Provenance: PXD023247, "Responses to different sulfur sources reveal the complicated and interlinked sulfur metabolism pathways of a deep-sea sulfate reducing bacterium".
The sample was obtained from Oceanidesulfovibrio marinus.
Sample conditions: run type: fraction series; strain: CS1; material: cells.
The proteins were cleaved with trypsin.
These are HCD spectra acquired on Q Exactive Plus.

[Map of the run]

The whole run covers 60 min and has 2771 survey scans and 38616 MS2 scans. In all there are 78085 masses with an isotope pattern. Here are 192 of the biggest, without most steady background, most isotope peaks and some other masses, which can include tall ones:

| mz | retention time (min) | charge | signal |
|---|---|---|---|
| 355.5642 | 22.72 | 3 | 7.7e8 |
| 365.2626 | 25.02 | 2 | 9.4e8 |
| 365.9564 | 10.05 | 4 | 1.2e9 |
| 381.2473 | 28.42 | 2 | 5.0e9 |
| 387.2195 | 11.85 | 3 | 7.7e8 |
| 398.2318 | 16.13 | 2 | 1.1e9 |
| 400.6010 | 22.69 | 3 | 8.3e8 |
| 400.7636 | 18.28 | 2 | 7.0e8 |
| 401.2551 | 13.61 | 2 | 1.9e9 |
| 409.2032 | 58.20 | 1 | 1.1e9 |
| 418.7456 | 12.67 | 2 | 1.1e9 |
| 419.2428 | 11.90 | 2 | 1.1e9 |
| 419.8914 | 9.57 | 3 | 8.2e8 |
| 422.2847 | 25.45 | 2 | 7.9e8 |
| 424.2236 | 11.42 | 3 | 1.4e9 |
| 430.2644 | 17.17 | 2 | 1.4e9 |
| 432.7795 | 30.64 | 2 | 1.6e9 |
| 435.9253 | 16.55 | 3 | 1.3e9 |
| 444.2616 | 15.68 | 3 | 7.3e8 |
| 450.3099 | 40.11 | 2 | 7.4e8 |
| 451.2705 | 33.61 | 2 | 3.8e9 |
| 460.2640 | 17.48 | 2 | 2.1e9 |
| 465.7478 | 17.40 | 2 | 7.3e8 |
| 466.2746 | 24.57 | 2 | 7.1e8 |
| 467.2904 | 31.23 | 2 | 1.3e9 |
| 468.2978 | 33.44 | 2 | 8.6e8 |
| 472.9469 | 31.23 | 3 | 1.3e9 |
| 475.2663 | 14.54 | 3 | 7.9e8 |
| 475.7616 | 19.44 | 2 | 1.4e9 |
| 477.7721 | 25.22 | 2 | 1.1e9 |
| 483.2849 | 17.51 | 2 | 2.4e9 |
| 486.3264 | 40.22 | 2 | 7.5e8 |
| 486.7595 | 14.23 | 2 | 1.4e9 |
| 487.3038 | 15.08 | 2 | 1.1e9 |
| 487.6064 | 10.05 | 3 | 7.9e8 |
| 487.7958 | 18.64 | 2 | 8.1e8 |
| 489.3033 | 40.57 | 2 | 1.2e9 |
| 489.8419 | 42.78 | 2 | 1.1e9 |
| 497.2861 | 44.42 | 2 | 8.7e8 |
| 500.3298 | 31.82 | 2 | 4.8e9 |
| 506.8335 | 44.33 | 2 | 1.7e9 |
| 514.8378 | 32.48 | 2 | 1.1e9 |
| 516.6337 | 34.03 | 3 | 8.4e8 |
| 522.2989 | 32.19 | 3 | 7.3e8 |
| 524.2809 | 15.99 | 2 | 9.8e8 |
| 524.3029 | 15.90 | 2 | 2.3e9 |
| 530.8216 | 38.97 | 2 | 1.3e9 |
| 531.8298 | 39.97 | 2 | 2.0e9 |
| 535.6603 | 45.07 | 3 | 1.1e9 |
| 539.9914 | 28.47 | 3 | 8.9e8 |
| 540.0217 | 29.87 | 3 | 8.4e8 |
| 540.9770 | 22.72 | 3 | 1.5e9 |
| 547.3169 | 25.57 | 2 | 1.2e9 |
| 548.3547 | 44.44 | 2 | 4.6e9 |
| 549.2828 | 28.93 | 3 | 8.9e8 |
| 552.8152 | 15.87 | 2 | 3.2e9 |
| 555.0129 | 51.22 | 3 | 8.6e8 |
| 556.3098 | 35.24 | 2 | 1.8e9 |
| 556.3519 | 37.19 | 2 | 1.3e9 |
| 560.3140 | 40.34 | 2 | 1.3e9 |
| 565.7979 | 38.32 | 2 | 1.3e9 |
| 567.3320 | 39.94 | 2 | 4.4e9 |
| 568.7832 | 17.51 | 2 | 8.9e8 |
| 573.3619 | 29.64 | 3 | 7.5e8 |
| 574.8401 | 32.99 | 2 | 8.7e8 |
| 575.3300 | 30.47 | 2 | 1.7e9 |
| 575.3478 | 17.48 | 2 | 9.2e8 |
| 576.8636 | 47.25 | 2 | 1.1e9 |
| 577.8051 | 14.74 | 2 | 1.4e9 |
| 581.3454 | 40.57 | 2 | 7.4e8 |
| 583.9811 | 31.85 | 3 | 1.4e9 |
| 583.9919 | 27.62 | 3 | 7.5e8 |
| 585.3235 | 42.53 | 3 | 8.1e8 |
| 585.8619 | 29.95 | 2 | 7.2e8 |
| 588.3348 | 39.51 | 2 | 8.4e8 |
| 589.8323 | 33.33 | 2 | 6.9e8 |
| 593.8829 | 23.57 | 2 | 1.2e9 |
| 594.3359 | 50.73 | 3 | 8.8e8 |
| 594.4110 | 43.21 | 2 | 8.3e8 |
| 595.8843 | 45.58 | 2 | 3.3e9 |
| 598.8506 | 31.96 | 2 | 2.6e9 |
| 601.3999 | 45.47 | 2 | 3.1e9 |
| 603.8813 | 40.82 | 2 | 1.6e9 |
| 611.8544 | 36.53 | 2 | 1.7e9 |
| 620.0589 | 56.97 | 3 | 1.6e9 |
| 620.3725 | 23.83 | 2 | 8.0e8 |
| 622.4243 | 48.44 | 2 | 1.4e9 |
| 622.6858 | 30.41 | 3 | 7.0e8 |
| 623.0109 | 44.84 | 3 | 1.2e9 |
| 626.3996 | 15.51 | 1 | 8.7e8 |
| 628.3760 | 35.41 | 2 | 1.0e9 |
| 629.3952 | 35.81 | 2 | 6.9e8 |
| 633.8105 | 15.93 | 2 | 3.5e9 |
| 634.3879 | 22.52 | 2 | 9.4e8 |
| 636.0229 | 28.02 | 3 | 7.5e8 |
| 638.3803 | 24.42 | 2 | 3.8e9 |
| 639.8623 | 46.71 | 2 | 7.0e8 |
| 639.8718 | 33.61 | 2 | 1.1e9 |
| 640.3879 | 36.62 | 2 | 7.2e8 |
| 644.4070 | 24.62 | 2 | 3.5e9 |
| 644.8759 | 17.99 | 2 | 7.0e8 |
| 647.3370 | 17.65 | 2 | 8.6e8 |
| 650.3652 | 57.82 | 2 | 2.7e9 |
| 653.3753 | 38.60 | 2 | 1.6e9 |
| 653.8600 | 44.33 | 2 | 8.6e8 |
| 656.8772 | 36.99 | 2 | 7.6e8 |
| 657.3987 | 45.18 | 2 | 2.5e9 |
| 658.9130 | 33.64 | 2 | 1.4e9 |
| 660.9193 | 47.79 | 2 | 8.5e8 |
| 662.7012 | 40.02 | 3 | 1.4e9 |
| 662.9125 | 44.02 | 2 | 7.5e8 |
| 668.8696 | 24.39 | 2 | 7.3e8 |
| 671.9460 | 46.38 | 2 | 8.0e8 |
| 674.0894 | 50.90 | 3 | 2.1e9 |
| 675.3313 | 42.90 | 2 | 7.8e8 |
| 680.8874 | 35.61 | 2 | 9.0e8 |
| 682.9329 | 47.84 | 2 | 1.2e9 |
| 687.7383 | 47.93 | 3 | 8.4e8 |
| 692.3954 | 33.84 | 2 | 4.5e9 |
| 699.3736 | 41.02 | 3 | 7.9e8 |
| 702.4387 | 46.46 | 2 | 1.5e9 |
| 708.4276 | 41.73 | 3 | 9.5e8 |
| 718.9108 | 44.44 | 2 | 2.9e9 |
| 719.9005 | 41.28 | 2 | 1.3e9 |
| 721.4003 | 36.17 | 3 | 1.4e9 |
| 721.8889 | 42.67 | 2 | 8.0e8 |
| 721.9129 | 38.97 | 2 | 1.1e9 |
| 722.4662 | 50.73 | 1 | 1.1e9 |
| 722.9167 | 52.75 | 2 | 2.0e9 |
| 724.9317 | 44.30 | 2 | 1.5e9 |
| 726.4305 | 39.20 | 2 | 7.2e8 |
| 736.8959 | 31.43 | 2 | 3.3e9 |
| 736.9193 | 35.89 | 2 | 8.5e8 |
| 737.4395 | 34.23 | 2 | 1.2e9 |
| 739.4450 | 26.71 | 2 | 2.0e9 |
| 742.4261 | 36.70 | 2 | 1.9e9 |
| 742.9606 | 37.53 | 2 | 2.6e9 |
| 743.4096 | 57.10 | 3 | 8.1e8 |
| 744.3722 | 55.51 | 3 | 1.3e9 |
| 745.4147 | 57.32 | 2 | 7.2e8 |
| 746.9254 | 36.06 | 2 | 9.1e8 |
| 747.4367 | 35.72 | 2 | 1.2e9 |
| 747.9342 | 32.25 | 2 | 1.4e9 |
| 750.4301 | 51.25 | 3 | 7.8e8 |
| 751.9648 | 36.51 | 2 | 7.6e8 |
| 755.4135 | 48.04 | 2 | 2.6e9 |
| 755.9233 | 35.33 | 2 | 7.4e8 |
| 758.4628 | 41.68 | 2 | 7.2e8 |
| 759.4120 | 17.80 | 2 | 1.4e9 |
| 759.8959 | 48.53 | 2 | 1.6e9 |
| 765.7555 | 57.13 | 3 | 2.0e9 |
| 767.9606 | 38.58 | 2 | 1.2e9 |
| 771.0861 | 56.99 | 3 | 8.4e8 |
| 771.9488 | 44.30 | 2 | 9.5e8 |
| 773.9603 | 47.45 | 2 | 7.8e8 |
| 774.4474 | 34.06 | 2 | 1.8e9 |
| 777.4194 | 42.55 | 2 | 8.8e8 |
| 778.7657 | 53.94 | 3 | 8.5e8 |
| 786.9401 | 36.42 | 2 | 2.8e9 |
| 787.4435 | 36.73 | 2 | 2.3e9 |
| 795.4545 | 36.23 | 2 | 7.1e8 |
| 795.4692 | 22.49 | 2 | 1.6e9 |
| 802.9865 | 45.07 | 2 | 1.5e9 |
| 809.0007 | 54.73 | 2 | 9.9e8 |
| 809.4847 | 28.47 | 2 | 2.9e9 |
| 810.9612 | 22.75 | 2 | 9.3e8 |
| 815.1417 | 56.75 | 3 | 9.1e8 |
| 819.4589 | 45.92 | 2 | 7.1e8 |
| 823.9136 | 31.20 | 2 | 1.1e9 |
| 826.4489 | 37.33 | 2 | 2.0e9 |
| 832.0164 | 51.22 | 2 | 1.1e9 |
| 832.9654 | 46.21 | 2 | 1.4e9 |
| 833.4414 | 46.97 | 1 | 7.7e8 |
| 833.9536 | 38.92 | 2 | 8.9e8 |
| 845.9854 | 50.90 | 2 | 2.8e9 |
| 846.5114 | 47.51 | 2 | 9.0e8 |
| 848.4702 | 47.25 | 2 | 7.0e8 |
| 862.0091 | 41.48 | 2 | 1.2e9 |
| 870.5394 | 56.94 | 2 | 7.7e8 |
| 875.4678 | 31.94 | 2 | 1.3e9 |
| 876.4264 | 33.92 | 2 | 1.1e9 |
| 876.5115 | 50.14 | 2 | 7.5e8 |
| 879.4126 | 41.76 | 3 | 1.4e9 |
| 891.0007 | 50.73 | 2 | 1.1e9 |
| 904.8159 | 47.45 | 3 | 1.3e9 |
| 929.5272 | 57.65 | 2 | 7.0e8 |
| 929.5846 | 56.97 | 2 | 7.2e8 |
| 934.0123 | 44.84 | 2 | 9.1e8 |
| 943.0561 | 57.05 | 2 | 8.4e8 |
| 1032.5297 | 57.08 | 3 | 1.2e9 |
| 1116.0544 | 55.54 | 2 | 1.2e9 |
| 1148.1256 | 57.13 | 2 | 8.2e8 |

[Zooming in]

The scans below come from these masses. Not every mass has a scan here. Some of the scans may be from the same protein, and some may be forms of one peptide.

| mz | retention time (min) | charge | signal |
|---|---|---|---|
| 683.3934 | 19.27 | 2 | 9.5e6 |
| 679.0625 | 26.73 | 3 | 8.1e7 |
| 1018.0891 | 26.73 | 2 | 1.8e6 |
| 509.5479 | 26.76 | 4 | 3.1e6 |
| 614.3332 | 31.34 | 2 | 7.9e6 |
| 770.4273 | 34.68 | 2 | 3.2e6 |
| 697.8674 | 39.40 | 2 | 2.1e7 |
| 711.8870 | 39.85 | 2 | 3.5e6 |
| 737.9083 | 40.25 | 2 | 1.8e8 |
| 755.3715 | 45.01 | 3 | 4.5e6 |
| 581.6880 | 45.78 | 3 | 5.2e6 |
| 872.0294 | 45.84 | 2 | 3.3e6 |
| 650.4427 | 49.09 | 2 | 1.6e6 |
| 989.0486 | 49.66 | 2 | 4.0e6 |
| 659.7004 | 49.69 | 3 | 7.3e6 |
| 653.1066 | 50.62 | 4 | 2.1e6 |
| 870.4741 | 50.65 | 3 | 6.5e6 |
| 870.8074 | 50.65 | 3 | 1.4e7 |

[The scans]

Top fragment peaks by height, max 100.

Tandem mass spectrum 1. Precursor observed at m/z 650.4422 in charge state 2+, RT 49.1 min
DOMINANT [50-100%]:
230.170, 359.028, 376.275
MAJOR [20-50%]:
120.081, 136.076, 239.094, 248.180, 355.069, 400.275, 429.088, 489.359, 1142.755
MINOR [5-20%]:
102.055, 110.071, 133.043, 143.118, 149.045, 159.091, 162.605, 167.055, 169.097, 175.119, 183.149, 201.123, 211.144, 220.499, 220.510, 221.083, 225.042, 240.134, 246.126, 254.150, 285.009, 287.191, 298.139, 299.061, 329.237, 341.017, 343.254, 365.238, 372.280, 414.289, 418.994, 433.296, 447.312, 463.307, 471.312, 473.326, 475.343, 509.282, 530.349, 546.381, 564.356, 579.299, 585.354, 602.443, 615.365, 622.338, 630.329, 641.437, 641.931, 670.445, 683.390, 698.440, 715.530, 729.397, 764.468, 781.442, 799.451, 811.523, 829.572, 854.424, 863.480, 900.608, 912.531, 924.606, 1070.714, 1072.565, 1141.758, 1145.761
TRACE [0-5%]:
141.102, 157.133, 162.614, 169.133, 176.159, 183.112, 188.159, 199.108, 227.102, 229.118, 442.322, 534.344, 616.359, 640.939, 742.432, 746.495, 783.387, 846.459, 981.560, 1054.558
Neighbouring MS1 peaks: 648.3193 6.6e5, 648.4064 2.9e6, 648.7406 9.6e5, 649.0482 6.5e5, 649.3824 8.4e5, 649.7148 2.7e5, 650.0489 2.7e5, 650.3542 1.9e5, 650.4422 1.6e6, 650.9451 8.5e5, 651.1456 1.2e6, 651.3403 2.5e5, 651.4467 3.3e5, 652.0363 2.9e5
Best candidate: [TMT6plex]-GIANLLIK[TMT6plex]
Estimated confidence: confident
From: Molybdopterin oxidoreductase (DQK91_01690, A0A6P1ZMU5)
Annotated peaks: 376.275 is y1, 489.359 is y2, 602.443 is y3, 715.530 is y4, 829.572 is y5, 900.608 is y6, 287.191 is b1, 400.275 is b2, 471.312 is b3, 585.354 is b4, 698.440 is b5, 811.523 is b6, 924.606 is b7, 372.280 is a2, 670.445 is a5, 641.437 is prec-H2O^2, 641.931 is prec-NH3^2, 230.170 is intact tag

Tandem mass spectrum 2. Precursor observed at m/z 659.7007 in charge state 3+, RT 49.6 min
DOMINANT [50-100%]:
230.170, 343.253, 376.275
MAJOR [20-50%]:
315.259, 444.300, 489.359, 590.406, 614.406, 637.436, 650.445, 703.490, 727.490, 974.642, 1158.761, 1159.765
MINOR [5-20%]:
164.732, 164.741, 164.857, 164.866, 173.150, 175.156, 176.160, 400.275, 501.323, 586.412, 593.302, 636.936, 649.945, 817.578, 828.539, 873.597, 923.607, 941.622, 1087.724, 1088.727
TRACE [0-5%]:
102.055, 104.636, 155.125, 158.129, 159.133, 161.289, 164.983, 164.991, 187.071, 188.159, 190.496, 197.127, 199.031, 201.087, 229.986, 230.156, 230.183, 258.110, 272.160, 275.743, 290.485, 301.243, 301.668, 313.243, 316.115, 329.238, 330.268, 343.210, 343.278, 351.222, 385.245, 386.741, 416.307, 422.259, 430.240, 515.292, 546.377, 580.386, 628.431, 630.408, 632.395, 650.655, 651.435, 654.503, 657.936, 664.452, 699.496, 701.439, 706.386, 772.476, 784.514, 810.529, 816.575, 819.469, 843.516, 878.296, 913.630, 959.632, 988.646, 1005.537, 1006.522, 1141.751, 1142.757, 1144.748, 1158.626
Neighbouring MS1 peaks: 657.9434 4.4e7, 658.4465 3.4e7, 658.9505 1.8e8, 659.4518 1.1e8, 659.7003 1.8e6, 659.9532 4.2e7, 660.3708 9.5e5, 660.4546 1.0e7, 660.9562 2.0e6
Best candidate: [TMT6plex]-ISSLAAAEGELLYSPAR
Estimated confidence: confident
From: Molybdopterin oxidoreductase (DQK91_01690, A0A6P1ZMU5)
Annotated peaks: 343.210 is y3, 430.240 is y4, 593.302 is y5, 706.386 is y6, 819.469 is y7, 1005.537 is y9, 343.253 is b1, 630.408 is b4, 701.439 is b5, 772.476 is b6, 843.516 is b7, 1158.626 is b10, 315.259 is a1, 102.055 is imm(E), 230.170 is intact tag
Apparently also in the isolation window: [TMT6plex]-LTGLITIK[TMT6plex], charge 2, m/z 658.95; its peaks: 376.275 is y1, 444.300 is b2, 489.359 is y2, 501.323 is b3, 590.406 is y3, 614.406 is b4, 703.490 is y4, 727.490 is b5, 816.575 is y5, 828.539 is b6, 873.597 is y6, 941.622 is b7, 974.642 is y7

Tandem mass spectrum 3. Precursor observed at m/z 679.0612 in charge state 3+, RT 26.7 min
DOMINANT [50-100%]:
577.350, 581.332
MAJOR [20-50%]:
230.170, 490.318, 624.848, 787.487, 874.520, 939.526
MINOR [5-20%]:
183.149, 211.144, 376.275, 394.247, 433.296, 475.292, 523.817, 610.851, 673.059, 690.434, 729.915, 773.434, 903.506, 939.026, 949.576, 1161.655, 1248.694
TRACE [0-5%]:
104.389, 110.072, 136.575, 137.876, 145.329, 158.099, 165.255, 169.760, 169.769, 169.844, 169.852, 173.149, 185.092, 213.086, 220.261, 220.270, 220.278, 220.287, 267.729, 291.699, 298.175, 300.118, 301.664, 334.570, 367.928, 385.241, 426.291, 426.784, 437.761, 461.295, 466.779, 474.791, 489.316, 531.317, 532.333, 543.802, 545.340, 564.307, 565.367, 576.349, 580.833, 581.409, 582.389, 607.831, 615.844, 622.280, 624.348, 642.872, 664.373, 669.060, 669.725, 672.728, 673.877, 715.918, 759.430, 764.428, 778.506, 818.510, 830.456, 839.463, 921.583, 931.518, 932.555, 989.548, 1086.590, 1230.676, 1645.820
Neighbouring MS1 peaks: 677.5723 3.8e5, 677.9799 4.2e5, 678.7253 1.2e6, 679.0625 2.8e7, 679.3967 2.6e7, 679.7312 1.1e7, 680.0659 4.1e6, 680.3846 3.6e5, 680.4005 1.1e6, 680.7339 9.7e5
Best candidate: [TMT6plex]-PVRPVGNPDSPLSGGK[TMT6plex]
Estimated confidence: confident
From: Molybdopterin oxidoreductase (DQK91_01690, A0A6P1ZMU5)
Annotated peaks: 376.275 is y1, 433.296 is y2, 490.318 is y3, 577.350 is y4, 690.434 is y5, 787.487 is y6, 394.247 is y6^2, 874.520 is y7, 437.761 is y7^2, 989.548 is y8, 1086.590 is y9, 543.802 is y9^2, 426.291 is b2, 582.389 is b3, 291.699 is b3^2, 778.506 is b5, 949.576 is b7, 475.292 is b7^2, 523.817 is b8^2, 1161.655 is b9, 581.332 is b9^2, 1248.694 is b10, 624.848 is b10^2, 729.915 is b12^2, 773.434 is b13^2, 830.456 is b15^2, 385.241 is y6-H2O^2, 565.367 is b3-NH3, 818.510 is b6-NH3, 932.555 is b7-NH3, 466.779 is b7-NH3^2, 1230.676 is b10-H2O, 615.844 is b10-H2O^2, 664.373 is b11-H2O^2, 764.428 is b13-H2O^2, 921.583 is a7, 673.059 is prec-H2O^3, 183.149 is PL-CO internal, 185.092 is SP internal, 211.144 is PL internal, 213.086 is PD internal, 298.175 is SPL internal, 300.118 is PDS internal, 230.170 is intact tag

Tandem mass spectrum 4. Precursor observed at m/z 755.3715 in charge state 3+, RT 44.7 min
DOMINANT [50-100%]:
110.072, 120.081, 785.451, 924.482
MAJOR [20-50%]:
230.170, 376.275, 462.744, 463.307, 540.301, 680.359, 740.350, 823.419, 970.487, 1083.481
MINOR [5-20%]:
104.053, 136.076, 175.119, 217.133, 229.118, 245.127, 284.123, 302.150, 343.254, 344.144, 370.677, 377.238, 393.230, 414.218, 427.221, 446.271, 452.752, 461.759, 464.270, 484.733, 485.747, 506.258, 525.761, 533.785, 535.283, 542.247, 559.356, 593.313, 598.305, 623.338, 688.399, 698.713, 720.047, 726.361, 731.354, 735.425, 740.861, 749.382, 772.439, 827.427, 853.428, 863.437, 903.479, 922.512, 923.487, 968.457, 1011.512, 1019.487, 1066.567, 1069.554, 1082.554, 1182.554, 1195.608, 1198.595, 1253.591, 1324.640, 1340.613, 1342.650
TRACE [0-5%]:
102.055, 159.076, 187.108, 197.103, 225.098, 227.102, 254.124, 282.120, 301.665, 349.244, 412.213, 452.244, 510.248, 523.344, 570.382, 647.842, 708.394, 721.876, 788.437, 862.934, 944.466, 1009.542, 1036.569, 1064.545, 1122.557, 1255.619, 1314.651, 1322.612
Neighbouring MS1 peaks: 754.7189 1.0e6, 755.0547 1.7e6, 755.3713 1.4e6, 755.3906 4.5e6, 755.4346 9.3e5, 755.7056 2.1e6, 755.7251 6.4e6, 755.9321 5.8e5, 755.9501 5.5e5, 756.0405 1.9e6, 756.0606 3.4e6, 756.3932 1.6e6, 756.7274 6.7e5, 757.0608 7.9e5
Best candidate: [TMT6plex]-SFEM[Oxidation]IDDVASPFGC[Carbamidomethyl]SK[TMT6plex]
Estimated confidence: confident
From: Molybdopterin oxidoreductase (DQK91_01690, A0A6P1ZMU5)
Annotated peaks: 376.275 is y1, 463.307 is y2, 623.338 is y3, 680.359 is y4, 827.427 is y5, 414.218 is y5^2, 924.482 is y6, 462.744 is y6^2, 1011.512 is y7, 506.258 is y7^2, 1082.554 is y8, 464.270 is b2, 593.313 is b3, 740.350 is b4, 853.428 is b5, 968.457 is b6, 1083.481 is b7, 1182.554 is b8, 1253.591 is b9, 1340.613 is b10, 1064.545 is y8-H2O, 1019.487 is b7-CH4SO, 1322.612 is b10-H2O, 302.150 is PFG internal, 344.144 is IDD internal, 102.055 is imm(E), 104.053 is imm(M), 120.081 is imm(F), 230.170 is intact tag

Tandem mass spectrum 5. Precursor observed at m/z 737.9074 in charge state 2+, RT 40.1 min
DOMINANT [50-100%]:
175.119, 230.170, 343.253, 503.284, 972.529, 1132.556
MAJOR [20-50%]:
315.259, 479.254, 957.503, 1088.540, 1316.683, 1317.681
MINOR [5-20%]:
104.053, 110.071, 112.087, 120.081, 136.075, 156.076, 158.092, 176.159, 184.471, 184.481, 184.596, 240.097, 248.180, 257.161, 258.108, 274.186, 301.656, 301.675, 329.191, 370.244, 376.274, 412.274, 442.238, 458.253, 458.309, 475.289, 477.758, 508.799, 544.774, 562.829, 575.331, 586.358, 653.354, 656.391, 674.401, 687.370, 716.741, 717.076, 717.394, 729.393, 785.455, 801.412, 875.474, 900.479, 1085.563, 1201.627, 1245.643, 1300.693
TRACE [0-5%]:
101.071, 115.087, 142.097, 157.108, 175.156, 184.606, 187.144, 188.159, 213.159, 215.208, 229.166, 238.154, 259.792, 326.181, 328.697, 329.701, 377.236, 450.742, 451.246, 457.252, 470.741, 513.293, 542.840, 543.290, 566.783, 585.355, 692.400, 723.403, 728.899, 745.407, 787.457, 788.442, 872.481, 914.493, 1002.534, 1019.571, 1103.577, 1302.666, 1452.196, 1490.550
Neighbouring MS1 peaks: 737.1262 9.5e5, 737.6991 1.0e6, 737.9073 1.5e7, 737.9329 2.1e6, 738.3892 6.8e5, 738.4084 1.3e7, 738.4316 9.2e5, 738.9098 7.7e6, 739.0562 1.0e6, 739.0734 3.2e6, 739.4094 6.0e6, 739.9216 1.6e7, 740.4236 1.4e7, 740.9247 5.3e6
Best candidate: [TMT6plex]-LC[Carbamidomethyl]PSNVGMLVR
Estimated confidence: confident
From: Molybdopterin oxidoreductase (DQK91_01690, A0A6P1ZMU5)
Annotated peaks: 175.119 is y1, 274.186 is y2, 575.331 is y5, 674.401 is y6, 788.442 is y7, 875.474 is y8, 972.529 is y9, 1132.556 is y10, 566.783 is y10^2, 343.253 is b1, 503.284 is b2, 687.370 is b4, 801.412 is b5, 900.479 is b6, 957.503 is b7, 1088.540 is b8, 1201.627 is b9, 1300.693 is b10, 157.108 is y1-H2O, 158.092 is y1-NH3, 257.161 is y2-NH3, 370.244 is y3-NH3, 329.191 is y6-NH3^2, 477.758 is y9-H2O^2, 315.259 is a1, 475.289 is a2, 872.481 is a6, 728.899 is prec-H2O^2, 729.393 is prec-NH3^2, 213.159 is LV internal, 104.053 is imm(M), 112.087 is imm(R-NH3), 230.170 is intact tag

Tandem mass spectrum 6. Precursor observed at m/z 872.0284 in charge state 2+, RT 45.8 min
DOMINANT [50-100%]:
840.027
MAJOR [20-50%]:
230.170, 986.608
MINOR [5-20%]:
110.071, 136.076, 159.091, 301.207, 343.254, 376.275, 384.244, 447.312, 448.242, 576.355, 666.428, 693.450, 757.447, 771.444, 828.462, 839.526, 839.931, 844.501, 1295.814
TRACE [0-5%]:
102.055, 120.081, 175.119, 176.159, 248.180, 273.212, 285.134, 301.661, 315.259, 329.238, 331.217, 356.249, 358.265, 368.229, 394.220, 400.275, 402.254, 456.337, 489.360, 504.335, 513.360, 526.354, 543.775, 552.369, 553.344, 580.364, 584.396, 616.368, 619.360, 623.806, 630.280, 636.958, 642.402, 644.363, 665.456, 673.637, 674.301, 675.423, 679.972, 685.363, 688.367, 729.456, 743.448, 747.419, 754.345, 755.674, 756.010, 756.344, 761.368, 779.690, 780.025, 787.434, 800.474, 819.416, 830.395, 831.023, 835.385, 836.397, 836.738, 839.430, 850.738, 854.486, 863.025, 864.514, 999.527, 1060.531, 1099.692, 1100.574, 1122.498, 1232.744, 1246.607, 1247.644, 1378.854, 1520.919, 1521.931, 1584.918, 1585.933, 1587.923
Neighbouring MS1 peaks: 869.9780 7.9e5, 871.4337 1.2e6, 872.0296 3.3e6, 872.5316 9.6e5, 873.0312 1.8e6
Best candidate: [TMT6plex]-AM[Oxidation]PVIPTLVEAK[TMT6plex]
Estimated confidence: confident
From: Molybdopterin oxidoreductase (DQK91_01690, A0A6P1ZMU5)
Annotated peaks: 376.275 is y1, 447.312 is y2, 576.355 is y3, 675.423 is y4, 986.608 is y7, 1099.692 is y8, 1295.814 is y10, 301.207 is b1, 448.242 is b2, 644.363 is b4, 757.447 is b5, 358.265 is y1-H2O, 1378.854 is y11-CH4SO, 384.244 is b2-CH4SO, 580.364 is b4-CH4SO, 693.450 is b5-CH4SO, 1232.744 is b10-CH4SO, 273.212 is a1, 616.368 is a4, 729.456 is a5, 840.027 is prec-CH4SO^2, 863.025 is prec-H2O^2, 102.055 is imm(E), 230.170 is intact tag

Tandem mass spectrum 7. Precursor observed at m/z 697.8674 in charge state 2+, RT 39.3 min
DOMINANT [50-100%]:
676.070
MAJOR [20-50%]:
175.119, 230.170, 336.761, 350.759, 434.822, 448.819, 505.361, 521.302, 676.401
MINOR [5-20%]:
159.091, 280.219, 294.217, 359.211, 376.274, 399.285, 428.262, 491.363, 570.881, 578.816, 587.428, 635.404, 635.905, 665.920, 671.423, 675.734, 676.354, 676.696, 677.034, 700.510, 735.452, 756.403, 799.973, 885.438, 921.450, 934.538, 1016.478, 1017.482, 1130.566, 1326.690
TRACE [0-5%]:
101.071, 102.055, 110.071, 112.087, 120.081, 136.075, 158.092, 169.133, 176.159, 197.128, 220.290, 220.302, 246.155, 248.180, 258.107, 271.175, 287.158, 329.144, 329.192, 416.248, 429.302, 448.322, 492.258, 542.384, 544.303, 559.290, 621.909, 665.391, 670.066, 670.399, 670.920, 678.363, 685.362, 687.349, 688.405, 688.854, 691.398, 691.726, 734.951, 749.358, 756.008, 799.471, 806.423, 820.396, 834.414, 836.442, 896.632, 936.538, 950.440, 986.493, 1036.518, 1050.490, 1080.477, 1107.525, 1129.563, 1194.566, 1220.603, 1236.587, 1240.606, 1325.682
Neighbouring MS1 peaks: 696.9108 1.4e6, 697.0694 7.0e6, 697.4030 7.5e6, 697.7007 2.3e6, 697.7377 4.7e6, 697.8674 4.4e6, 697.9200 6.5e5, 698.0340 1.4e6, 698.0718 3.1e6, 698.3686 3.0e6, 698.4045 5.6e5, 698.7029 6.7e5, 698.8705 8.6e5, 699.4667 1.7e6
Best candidate: [TMT6plex]-EAEQFSWLR
Estimated confidence: fairly confident
From: Bifunctional (P)ppGpp synthetase/guanosine-3',5'-bis(Diphosphate) 3'-pyrophosphohydrolase (DQK91_13340, A0A6P1ZEZ1)
Annotated peaks: 175.119 is y1, 836.442 is y6, 1036.518 is y8, 359.211 is b1, 559.290 is b3, 687.349 is b4, 834.414 is b5, 921.450 is b6, 1107.525 is b7, 1220.603 is b8, 158.092 is y1-NH3, 271.175 is y2-NH3, 806.423 is a5, 688.854 is prec-H2O^2, 101.071 is imm(Q), 102.055 is imm(E), 112.087 is imm(R-NH3), 120.081 is imm(F), 159.091 is imm(W), 230.170 is intact tag
Apparently also in the isolation window: [TMT6plex]-K[TMT6plex]IPVIMEAQEVM[Oxidation]AR, charge 3, m/z 697.07; its peaks: 246.155 is y2, 492.258 is y4, 700.510 is b2, 749.358 is y6, 820.396 is y7, 896.632 is b4, 1080.477 is y9

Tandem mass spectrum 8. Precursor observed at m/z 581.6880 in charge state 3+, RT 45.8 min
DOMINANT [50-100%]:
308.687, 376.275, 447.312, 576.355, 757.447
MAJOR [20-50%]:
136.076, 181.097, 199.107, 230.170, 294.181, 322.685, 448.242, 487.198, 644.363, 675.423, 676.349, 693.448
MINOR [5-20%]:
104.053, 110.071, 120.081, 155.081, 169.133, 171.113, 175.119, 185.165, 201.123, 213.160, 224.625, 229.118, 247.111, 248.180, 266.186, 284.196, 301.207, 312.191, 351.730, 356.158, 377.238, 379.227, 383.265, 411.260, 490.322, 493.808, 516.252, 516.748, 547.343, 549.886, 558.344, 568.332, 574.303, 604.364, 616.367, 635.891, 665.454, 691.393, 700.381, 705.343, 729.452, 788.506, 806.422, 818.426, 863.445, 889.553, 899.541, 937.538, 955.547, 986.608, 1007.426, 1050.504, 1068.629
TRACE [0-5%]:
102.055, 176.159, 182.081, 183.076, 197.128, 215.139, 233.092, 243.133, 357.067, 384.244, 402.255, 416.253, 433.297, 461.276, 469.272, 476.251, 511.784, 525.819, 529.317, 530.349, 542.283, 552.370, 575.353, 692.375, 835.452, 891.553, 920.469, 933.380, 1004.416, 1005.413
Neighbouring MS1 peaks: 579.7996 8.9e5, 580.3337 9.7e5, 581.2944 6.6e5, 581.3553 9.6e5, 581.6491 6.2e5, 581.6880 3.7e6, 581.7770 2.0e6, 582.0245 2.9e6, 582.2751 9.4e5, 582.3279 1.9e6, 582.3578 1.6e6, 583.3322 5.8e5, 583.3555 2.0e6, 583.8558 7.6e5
The same neutral mass as scan 6, in a different charge state and at about the same time. The peaks in common include scan 6's b2, b4, b5, y1, y2, y3, y4 and y7.
Best candidate: [TMT6plex]-AM[Oxidation]PVIPTLVEAK[TMT6plex]
Estimated confidence: confident
From: Molybdopterin oxidoreductase (DQK91_01690, A0A6P1ZMU5)
Annotated peaks: 376.275 is y1, 447.312 is y2, 576.355 is y3, 675.423 is y4, 788.506 is y5, 889.553 is y6, 986.608 is y7, 493.808 is y7^2, 301.207 is b1, 448.242 is b2, 644.363 is b4, 757.447 is b5, 955.547 is b7, 1068.629 is b8, 558.344 is y3-H2O, 384.244 is b2-CH4SO, 693.448 is b5-CH4SO, 891.553 is b7-CH4SO, 937.538 is b7-H2O, 616.367 is a4, 729.452 is a5, 294.181 is IPT-H2O internal, 312.191 is IPT internal, 411.260 is VIPT internal, 102.055 is imm(E), 104.053 is imm(M), 230.170 is intact tag

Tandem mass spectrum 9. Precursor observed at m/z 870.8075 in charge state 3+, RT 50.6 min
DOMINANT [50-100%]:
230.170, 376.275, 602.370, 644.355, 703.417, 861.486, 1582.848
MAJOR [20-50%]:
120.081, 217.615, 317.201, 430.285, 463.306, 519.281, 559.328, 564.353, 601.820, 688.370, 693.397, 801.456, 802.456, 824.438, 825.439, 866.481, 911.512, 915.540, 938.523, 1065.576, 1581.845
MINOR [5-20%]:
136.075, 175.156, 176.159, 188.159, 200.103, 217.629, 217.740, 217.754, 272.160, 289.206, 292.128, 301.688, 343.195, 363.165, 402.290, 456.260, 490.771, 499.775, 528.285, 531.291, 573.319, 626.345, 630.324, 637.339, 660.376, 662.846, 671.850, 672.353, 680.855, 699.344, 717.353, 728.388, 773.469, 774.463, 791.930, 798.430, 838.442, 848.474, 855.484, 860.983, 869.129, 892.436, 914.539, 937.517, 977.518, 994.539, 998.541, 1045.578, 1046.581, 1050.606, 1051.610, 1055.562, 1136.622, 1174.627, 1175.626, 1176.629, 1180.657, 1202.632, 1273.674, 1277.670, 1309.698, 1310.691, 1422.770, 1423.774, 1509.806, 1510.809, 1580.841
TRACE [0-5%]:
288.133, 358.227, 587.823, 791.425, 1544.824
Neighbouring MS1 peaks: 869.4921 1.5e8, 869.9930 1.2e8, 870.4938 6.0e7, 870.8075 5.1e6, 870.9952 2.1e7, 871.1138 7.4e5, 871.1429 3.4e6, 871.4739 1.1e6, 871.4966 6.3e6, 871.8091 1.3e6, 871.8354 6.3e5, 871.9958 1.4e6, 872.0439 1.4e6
Best candidate: [TMT6plex]-QGASAPGLSGFASLAAQYTPEK[TMT6plex] as its M+1 isotope
Estimated confidence: confident
From: Molybdopterin oxidoreductase (DQK91_01690, A0A6P1ZMU5)
Annotated peaks: 376.275 is y1, 602.370 is y3, 301.688 is y3^2, 703.417 is y4, 866.481 is y5, 994.539 is y6, 1065.576 is y7, 1136.622 is y8, 358.227 is b1, 573.319 is b4, 644.355 is b5, 798.430 is b7, 911.512 is b8, 998.541 is b9, 1055.562 is b10, 1202.632 is b11, 1273.674 is b12, 1544.824 is b15, 848.474 is y5-H2O, 977.518 is y6-NH3, 626.345 is b5-H2O, 272.160 is ASL internal, 292.128 is SGF internal, 343.195 is ASLA internal, 363.165 is AQY internal, 120.081 is imm(F), 136.075 is imm(Y), 230.170 is intact tag

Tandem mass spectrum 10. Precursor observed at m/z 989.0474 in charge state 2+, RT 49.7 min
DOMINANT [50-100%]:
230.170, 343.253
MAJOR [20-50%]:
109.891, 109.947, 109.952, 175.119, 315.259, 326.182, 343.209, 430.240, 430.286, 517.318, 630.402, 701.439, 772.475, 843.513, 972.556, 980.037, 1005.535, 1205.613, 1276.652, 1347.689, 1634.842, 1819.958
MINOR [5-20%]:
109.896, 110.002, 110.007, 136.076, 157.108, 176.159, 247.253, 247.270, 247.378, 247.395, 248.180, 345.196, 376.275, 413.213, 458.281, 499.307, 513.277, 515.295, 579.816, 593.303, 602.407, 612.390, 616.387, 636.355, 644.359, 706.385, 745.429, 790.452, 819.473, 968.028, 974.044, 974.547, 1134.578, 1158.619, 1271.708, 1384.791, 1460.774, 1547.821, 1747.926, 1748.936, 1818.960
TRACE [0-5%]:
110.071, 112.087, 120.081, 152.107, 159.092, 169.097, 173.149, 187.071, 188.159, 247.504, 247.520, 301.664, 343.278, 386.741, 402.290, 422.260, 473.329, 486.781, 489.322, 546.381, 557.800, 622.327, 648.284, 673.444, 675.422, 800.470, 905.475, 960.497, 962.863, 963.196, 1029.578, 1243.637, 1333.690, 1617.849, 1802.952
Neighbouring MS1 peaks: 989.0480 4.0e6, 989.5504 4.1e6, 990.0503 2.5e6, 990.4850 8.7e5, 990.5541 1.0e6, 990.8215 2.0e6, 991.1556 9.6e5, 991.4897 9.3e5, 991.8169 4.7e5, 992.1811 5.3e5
Same neutral mass as scan 2, in a different charge state and at about the same time. The peaks in common include that scan's b7, b10, y3, y4, y5, y6, y7 and y9.
Best candidate: [TMT6plex]-ISSLAAAEGELLYSPAR
Estimated confidence: confident
From: Molybdopterin oxidoreductase (DQK91_01690, A0A6P1ZMU5)
Annotated peaks: 175.119 is y1, 343.209 is y3, 430.240 is y4, 593.303 is y5, 706.385 is y6, 819.473 is y7, 1005.535 is y9, 1134.578 is y10, 1205.613 is y11, 1276.652 is y12, 1347.689 is y13, 1460.774 is y14, 1634.842 is y16, 343.253 is b1, 430.286 is b2, 517.318 is b3, 630.402 is b4, 701.439 is b5, 772.475 is b6, 843.513 is b7, 972.556 is b8, 1029.578 is b9, 1158.619 is b10, 1271.708 is b11, 1384.791 is b12, 157.108 is y1-H2O, 326.182 is y3-NH3, 413.213 is y4-NH3, 499.307 is b3-H2O, 612.390 is b4-H2O, 315.259 is a1, 402.290 is a2, 489.322 is a3, 602.407 is a4, 673.444 is a5, 980.037 is prec-H2O^2, 169.097 is PA internal, 187.071 is EG internal, 112.087 is imm(R-NH3), 136.076 is imm(Y), 230.170 is intact tag

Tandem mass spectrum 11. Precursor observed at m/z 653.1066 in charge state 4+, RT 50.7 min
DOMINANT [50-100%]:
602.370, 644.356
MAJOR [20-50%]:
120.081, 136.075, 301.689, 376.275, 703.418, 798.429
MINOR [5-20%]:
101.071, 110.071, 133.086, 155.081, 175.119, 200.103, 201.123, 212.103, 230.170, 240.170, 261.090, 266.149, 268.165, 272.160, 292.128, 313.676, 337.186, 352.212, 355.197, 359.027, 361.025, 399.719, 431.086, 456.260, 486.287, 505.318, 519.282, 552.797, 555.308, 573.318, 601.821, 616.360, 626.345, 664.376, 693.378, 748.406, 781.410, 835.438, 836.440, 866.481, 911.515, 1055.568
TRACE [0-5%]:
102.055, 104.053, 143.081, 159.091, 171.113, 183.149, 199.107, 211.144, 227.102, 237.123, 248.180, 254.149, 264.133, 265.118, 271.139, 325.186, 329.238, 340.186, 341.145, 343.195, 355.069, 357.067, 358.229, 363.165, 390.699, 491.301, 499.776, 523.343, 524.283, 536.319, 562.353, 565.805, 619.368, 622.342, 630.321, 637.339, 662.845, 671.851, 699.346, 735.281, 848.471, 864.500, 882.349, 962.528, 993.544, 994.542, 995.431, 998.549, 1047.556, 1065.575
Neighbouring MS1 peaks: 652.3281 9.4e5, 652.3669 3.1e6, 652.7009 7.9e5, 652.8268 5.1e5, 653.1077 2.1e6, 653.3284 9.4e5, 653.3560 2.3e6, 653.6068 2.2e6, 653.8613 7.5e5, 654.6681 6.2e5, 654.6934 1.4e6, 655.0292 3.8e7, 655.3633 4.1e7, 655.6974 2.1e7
Best candidate: [TMT6plex]-QGASAPGLSGFASLAAQYTPEK[TMT6plex]
Estimated confidence: confident
From: Molybdopterin oxidoreductase (DQK91_01690, A0A6P1ZMU5)
Annotated peaks: 376.275 is y1, 505.318 is y2, 602.370 is y3, 301.689 is y3^2, 703.418 is y4, 352.212 is y4^2, 866.481 is y5, 994.542 is y6, 1065.575 is y7, 358.229 is b1, 486.287 is b3, 573.318 is b4, 644.356 is b5, 798.429 is b7, 911.515 is b8, 998.549 is b9, 1055.568 is b10, 848.471 is y5-H2O, 524.283 is y7-H2O^2, 555.308 is b4-H2O, 626.345 is b5-H2O, 781.410 is b7-NH3, 616.360 is a5, 143.081 is AA internal, 155.081 is PG internal, 171.113 is GL internal, 199.107 is TP internal, 200.103 is AQ internal, 201.123 is LS internal, 227.102 is PE internal, 237.123 is YT-CO internal, 254.149 is ASL-H2O internal, 264.133 is QY-CO internal, 265.118 is YT internal, 268.165 is PGL internal, 271.139 is AAQ internal, 272.160 is ASL internal, 292.128 is QY internal, 343.195 is ASLA internal, 355.197 is PGLS internal, 363.165 is AQY internal, 101.071 is imm(Q), 102.055 is imm(E), 120.081 is imm(F), 136.075 is imm(Y), 230.170 is intact tag
Apparently also in the isolation window: [TMT6plex]-DDC[Carbamidomethyl]DFIPMATWK[TMT6plex], charge 3, m/z 652.99; its peaks: 562.353 is y2, 735.281 is b4, 882.349 is b5, 962.528 is y6, 995.431 is b6

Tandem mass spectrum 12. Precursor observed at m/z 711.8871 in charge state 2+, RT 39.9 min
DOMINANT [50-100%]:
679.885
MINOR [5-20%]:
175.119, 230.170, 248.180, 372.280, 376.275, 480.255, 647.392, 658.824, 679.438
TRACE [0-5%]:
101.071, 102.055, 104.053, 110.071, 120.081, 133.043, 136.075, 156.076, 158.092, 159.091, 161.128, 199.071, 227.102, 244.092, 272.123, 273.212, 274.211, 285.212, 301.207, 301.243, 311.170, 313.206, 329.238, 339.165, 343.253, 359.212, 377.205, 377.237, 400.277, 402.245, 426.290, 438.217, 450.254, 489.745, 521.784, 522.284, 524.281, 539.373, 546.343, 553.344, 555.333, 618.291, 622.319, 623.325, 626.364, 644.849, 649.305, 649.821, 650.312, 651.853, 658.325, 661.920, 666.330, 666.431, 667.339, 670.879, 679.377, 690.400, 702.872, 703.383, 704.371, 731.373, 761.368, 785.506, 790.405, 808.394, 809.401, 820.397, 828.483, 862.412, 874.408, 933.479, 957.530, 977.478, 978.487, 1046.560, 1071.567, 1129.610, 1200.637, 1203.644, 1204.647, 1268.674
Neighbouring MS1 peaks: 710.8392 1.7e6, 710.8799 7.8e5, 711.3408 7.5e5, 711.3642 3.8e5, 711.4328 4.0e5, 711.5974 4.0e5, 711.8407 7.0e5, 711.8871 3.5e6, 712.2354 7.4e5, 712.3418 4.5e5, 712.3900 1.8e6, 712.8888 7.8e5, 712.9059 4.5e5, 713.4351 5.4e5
Best candidate: [TMT6plex]-M[Oxidation]ILSMAENIR
Estimated confidence: fairly confident
From: Bifunctional (P)ppGpp synthetase/guanosine-3',5'-bis(Diphosphate) 3'-pyrophosphohydrolase (DQK91_13340, A0A6P1ZEZ1)
Annotated peaks: 175.119 is y1, 402.245 is y3, 820.397 is y7, 933.479 is y8, 1046.560 is y9, 377.205 is b1, 690.400 is b4, 158.092 is y1-NH3, 426.290 is b2-CH4SO, 539.373 is b3-CH4SO, 828.483 is b6-CH4SO, 957.530 is b7-CH4SO, 1071.567 is b8-CH4SO, 679.885 is prec-CH4SO^2, 702.872 is prec-H2O^2, 102.055 is imm(E), 104.053 is imm(M), 230.170 is intact tag

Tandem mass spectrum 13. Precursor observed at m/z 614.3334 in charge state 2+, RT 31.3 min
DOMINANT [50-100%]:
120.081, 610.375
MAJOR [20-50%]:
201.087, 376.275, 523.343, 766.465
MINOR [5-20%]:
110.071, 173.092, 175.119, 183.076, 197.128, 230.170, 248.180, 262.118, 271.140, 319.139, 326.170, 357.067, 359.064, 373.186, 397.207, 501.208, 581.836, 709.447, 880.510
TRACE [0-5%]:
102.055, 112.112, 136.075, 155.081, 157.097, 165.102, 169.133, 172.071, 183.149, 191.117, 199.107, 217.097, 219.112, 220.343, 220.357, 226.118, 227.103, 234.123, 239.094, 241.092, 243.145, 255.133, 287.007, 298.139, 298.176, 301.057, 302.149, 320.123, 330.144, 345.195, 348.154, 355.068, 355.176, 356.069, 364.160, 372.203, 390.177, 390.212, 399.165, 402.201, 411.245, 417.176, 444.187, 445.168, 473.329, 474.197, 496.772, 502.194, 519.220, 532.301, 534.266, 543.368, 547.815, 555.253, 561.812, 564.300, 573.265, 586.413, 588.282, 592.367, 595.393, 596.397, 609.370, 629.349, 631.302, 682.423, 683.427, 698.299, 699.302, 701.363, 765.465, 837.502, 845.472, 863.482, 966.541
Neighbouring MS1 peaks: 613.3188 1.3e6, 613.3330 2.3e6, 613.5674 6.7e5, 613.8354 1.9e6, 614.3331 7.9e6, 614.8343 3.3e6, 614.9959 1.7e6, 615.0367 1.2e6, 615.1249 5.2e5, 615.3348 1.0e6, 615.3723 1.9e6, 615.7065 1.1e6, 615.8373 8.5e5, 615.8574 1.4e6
Best candidate: EAFNGVSFK[TMT6plex]
Estimated confidence: confident
From: Molybdopterin oxidoreductase (DQK91_01690, A0A6P1ZMU5)
Annotated peaks: 376.275 is y1, 523.343 is y2, 610.375 is y3, 709.447 is y4, 766.465 is y5, 880.510 is y6, 201.087 is b2, 348.154 is b3, 519.220 is b5, 592.367 is y3-H2O, 863.482 is y6-NH3, 183.076 is b2-H2O, 330.144 is b3-H2O, 444.187 is b4-H2O, 445.168 is b4-NH3, 501.208 is b5-H2O, 502.194 is b5-NH3, 102.055 is a1, 173.092 is a2, 157.097 is GV internal, 172.071 is NG internal, 191.117 is AF-CO internal, 219.112 is AF internal, 234.123 is FN-CO internal, 262.118 is FN internal, 271.140 is NGV internal, 319.139 is FNG internal, 390.177 is AFNG internal, 120.081 is imm(F), 230.170 is intact tag

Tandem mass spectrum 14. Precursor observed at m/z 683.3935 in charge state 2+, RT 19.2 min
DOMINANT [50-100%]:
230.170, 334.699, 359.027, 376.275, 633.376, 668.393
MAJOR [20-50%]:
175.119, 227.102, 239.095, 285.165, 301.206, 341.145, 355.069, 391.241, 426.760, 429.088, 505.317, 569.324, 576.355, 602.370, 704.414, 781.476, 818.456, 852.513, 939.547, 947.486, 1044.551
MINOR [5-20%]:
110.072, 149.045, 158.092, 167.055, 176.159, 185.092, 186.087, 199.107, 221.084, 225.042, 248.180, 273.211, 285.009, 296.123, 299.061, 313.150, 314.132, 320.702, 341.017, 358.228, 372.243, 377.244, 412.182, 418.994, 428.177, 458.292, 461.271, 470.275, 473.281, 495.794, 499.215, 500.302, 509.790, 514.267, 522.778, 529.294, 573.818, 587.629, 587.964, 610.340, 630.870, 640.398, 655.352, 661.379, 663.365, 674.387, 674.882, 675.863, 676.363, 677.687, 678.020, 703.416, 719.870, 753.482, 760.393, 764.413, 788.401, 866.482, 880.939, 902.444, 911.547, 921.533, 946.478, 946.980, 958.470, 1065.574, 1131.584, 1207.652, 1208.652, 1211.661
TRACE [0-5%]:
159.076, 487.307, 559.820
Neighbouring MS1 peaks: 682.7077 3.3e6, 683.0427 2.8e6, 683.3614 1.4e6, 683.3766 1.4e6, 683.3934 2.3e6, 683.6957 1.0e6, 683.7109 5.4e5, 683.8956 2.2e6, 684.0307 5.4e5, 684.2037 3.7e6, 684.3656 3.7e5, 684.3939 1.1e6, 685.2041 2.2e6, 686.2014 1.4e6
Relative to scan 11, this peptide measures about 1243.62 Da lighter. The peaks in common include that scan's y1, y2, y3, y4, y5 and y7.
Best candidate: [TMT6plex]-AAQYTPEK[TMT6plex]
Estimated confidence: confident
From: Molybdopterin oxidoreductase (DQK91_01690, A0A6P1ZMU5)
Annotated peaks: 376.275 is y1, 505.317 is y2, 602.370 is y3, 703.416 is y4, 866.482 is y5, 1065.574 is y7, 301.206 is b1, 372.243 is b2, 500.302 is b3, 663.365 is b4, 764.413 is b5, 487.307 is y2-H2O, 273.211 is a1, 674.387 is prec-H2O^2, 674.882 is prec-NH3^2, 230.170 is intact tag

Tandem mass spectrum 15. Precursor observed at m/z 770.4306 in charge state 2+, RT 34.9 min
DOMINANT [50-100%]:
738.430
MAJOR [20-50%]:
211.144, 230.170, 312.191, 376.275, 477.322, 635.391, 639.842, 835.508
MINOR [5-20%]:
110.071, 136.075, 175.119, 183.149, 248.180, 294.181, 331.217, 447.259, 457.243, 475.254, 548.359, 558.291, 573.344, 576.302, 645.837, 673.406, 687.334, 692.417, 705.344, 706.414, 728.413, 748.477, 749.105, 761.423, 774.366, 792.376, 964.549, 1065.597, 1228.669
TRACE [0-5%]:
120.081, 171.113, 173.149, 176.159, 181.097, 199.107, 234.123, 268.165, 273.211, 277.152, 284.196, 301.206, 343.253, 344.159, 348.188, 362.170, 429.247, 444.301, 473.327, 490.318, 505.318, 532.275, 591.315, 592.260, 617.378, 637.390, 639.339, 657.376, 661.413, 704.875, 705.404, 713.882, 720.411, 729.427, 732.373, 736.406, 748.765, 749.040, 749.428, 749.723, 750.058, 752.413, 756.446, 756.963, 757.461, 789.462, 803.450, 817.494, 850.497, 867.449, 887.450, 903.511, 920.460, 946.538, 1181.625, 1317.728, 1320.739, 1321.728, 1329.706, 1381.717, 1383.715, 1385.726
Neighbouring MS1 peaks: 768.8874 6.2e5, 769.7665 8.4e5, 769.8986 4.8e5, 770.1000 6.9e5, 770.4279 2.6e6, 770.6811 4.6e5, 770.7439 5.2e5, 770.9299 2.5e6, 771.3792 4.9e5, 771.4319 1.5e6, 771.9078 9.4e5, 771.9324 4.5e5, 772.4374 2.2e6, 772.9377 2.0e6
Best candidate: [TMT6plex]-TLEFM[Oxidation]PAEK[TMT6plex]
Estimated confidence: fairly confident
From: Bifunctional (P)ppGpp synthetase/guanosine-3',5'-bis(Diphosphate) 3'-pyrophosphohydrolase (DQK91_13340, A0A6P1ZEZ1)
Annotated peaks: 376.275 is y1, 505.318 is y2, 673.406 is y4, 331.217 is b1, 444.301 is b2, 573.344 is b3, 720.411 is b4, 867.449 is b5, 756.446 is y5-CH4SO, 903.511 is y6-CH4SO, 475.254 is y6-H2O^2, 803.450 is b5-CH4SO, 692.417 is a4, 738.430 is prec-CH4SO^2, 761.423 is prec-H2O^2, 120.081 is imm(F), 230.170 is intact tag

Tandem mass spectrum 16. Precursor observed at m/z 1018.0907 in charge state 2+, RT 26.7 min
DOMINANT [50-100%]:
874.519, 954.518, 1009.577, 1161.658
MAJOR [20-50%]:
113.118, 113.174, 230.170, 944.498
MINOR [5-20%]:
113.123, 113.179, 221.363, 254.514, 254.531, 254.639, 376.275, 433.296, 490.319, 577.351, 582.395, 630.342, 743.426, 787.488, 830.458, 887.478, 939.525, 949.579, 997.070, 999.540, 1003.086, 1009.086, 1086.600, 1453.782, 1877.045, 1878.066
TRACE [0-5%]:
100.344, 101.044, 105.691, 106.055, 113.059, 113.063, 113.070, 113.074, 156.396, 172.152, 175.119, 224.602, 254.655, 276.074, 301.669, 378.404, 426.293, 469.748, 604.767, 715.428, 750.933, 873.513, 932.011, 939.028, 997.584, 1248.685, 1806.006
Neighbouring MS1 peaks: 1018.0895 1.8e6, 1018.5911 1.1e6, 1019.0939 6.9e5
Same neutral mass as scan 3, in a different charge state and at about the same time. The peaks in common include scan 3's b15^2, y1, y2, y3, y4, y6, y7 and y9.
Best candidate: [TMT6plex]-PVRPVGNPDSPLSGGK[TMT6plex]
Estimated confidence: confident
From: Molybdopterin oxidoreductase (DQK91_01690, A0A6P1ZMU5)
Annotated peaks: 376.275 is y1, 433.296 is y2, 490.319 is y3, 577.351 is y4, 787.488 is y6, 874.519 is y7, 1086.600 is y9, 1453.782 is y13, 426.293 is b2, 582.395 is b3, 949.579 is b7, 1161.658 is b9, 1248.685 is b10, 830.458 is b15^2, 1009.086 is prec-H2O^2, 1009.577 is prec-NH3^2, 230.170 is intact tag

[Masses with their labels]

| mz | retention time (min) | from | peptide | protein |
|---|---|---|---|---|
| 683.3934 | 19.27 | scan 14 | [TMT6plex]-AAQYTPEK[TMT6plex] | Molybdopterin oxidoreductase (A0A6P1ZMU5) |
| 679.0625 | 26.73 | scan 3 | [TMT6plex]-PVRPVGNPDSPLSGGK[TMT6plex] | Molybdopterin oxidoreductase (A0A6P1ZMU5) |
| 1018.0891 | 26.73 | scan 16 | [TMT6plex]-PVRPVGNPDSPLSGGK[TMT6plex] | Molybdopterin oxidoreductase (A0A6P1ZMU5) |
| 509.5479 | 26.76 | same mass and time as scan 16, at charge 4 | [TMT6plex]-PVRPVGNPDSPLSGGK[TMT6plex] | Molybdopterin oxidoreductase (A0A6P1ZMU5) |
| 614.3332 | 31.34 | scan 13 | EAFNGVSFK[TMT6plex] | Molybdopterin oxidoreductase (A0A6P1ZMU5) |
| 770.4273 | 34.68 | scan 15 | [TMT6plex]-TLEFM[Oxidation]PAEK[TMT6plex] | Bifunctional (P)ppGpp synthetase/guanosine-3',5'-bis(Diphosphate) 3'-pyrophosphohydrolase (A0A6P1ZEZ1) |
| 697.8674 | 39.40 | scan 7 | [TMT6plex]-EAEQFSWLR | Bifunctional (P)ppGpp synthetase/guanosine-3',5'-bis(Diphosphate) 3'-pyrophosphohydrolase (A0A6P1ZEZ1) |
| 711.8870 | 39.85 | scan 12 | [TMT6plex]-M[Oxidation]ILSMAENIR | Bifunctional (P)ppGpp synthetase/guanosine-3',5'-bis(Diphosphate) 3'-pyrophosphohydrolase (A0A6P1ZEZ1) |
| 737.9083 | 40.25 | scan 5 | [TMT6plex]-LC[Carbamidomethyl]PSNVGMLVR | Molybdopterin oxidoreductase (A0A6P1ZMU5) |
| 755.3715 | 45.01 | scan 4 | [TMT6plex]-SFEM[Oxidation]IDDVASPFGC[Carbamidomethyl]SK[TMT6plex] | Molybdopterin oxidoreductase (A0A6P1ZMU5) |
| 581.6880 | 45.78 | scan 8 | [TMT6plex]-AM[Oxidation]PVIPTLVEAK[TMT6plex] | Molybdopterin oxidoreductase (A0A6P1ZMU5) |
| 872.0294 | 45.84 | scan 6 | [TMT6plex]-AM[Oxidation]PVIPTLVEAK[TMT6plex] | Molybdopterin oxidoreductase (A0A6P1ZMU5) |
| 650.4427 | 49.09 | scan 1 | [TMT6plex]-GIANLLIK[TMT6plex] | Molybdopterin oxidoreductase (A0A6P1ZMU5) |
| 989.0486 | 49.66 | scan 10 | [TMT6plex]-ISSLAAAEGELLYSPAR | Molybdopterin oxidoreductase (A0A6P1ZMU5) |
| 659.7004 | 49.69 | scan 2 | [TMT6plex]-ISSLAAAEGELLYSPAR | Molybdopterin oxidoreductase (A0A6P1ZMU5) |
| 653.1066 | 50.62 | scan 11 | [TMT6plex]-QGASAPGLSGFASLAAQYTPEK[TMT6plex] | Molybdopterin oxidoreductase (A0A6P1ZMU5) |
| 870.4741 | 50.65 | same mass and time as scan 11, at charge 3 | [TMT6plex]-QGASAPGLSGFASLAAQYTPEK[TMT6plex] | Molybdopterin oxidoreductase (A0A6P1ZMU5) |
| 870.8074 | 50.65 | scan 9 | [TMT6plex]-QGASAPGLSGFASLAAQYTPEK[TMT6plex] as its M+1 isotope | Molybdopterin oxidoreductase (A0A6P1ZMU5) |

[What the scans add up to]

- Scans 1, 2, 3, 4, 5, 6, 8, 9, 10, 11, 13, 14 and 16: 9 peptides of Molybdopterin oxidoreductase (DQK91_01690, A0A6P1ZMU5). These scans cover residues 59-69, 75-107, 270-299, 413-421, 444-459 and 465-476 of its 680 residues.
- Scans 7, 12 and 15: 3 peptides of Bifunctional (P)ppGpp synthetase/guanosine-3',5'-bis(Diphosphate) 3'-pyrophosphohydrolase (DQK91_13340, A0A6P1ZEZ1). These scans cover residues 122-131, 146-154 and 351-359 of its 737 residues.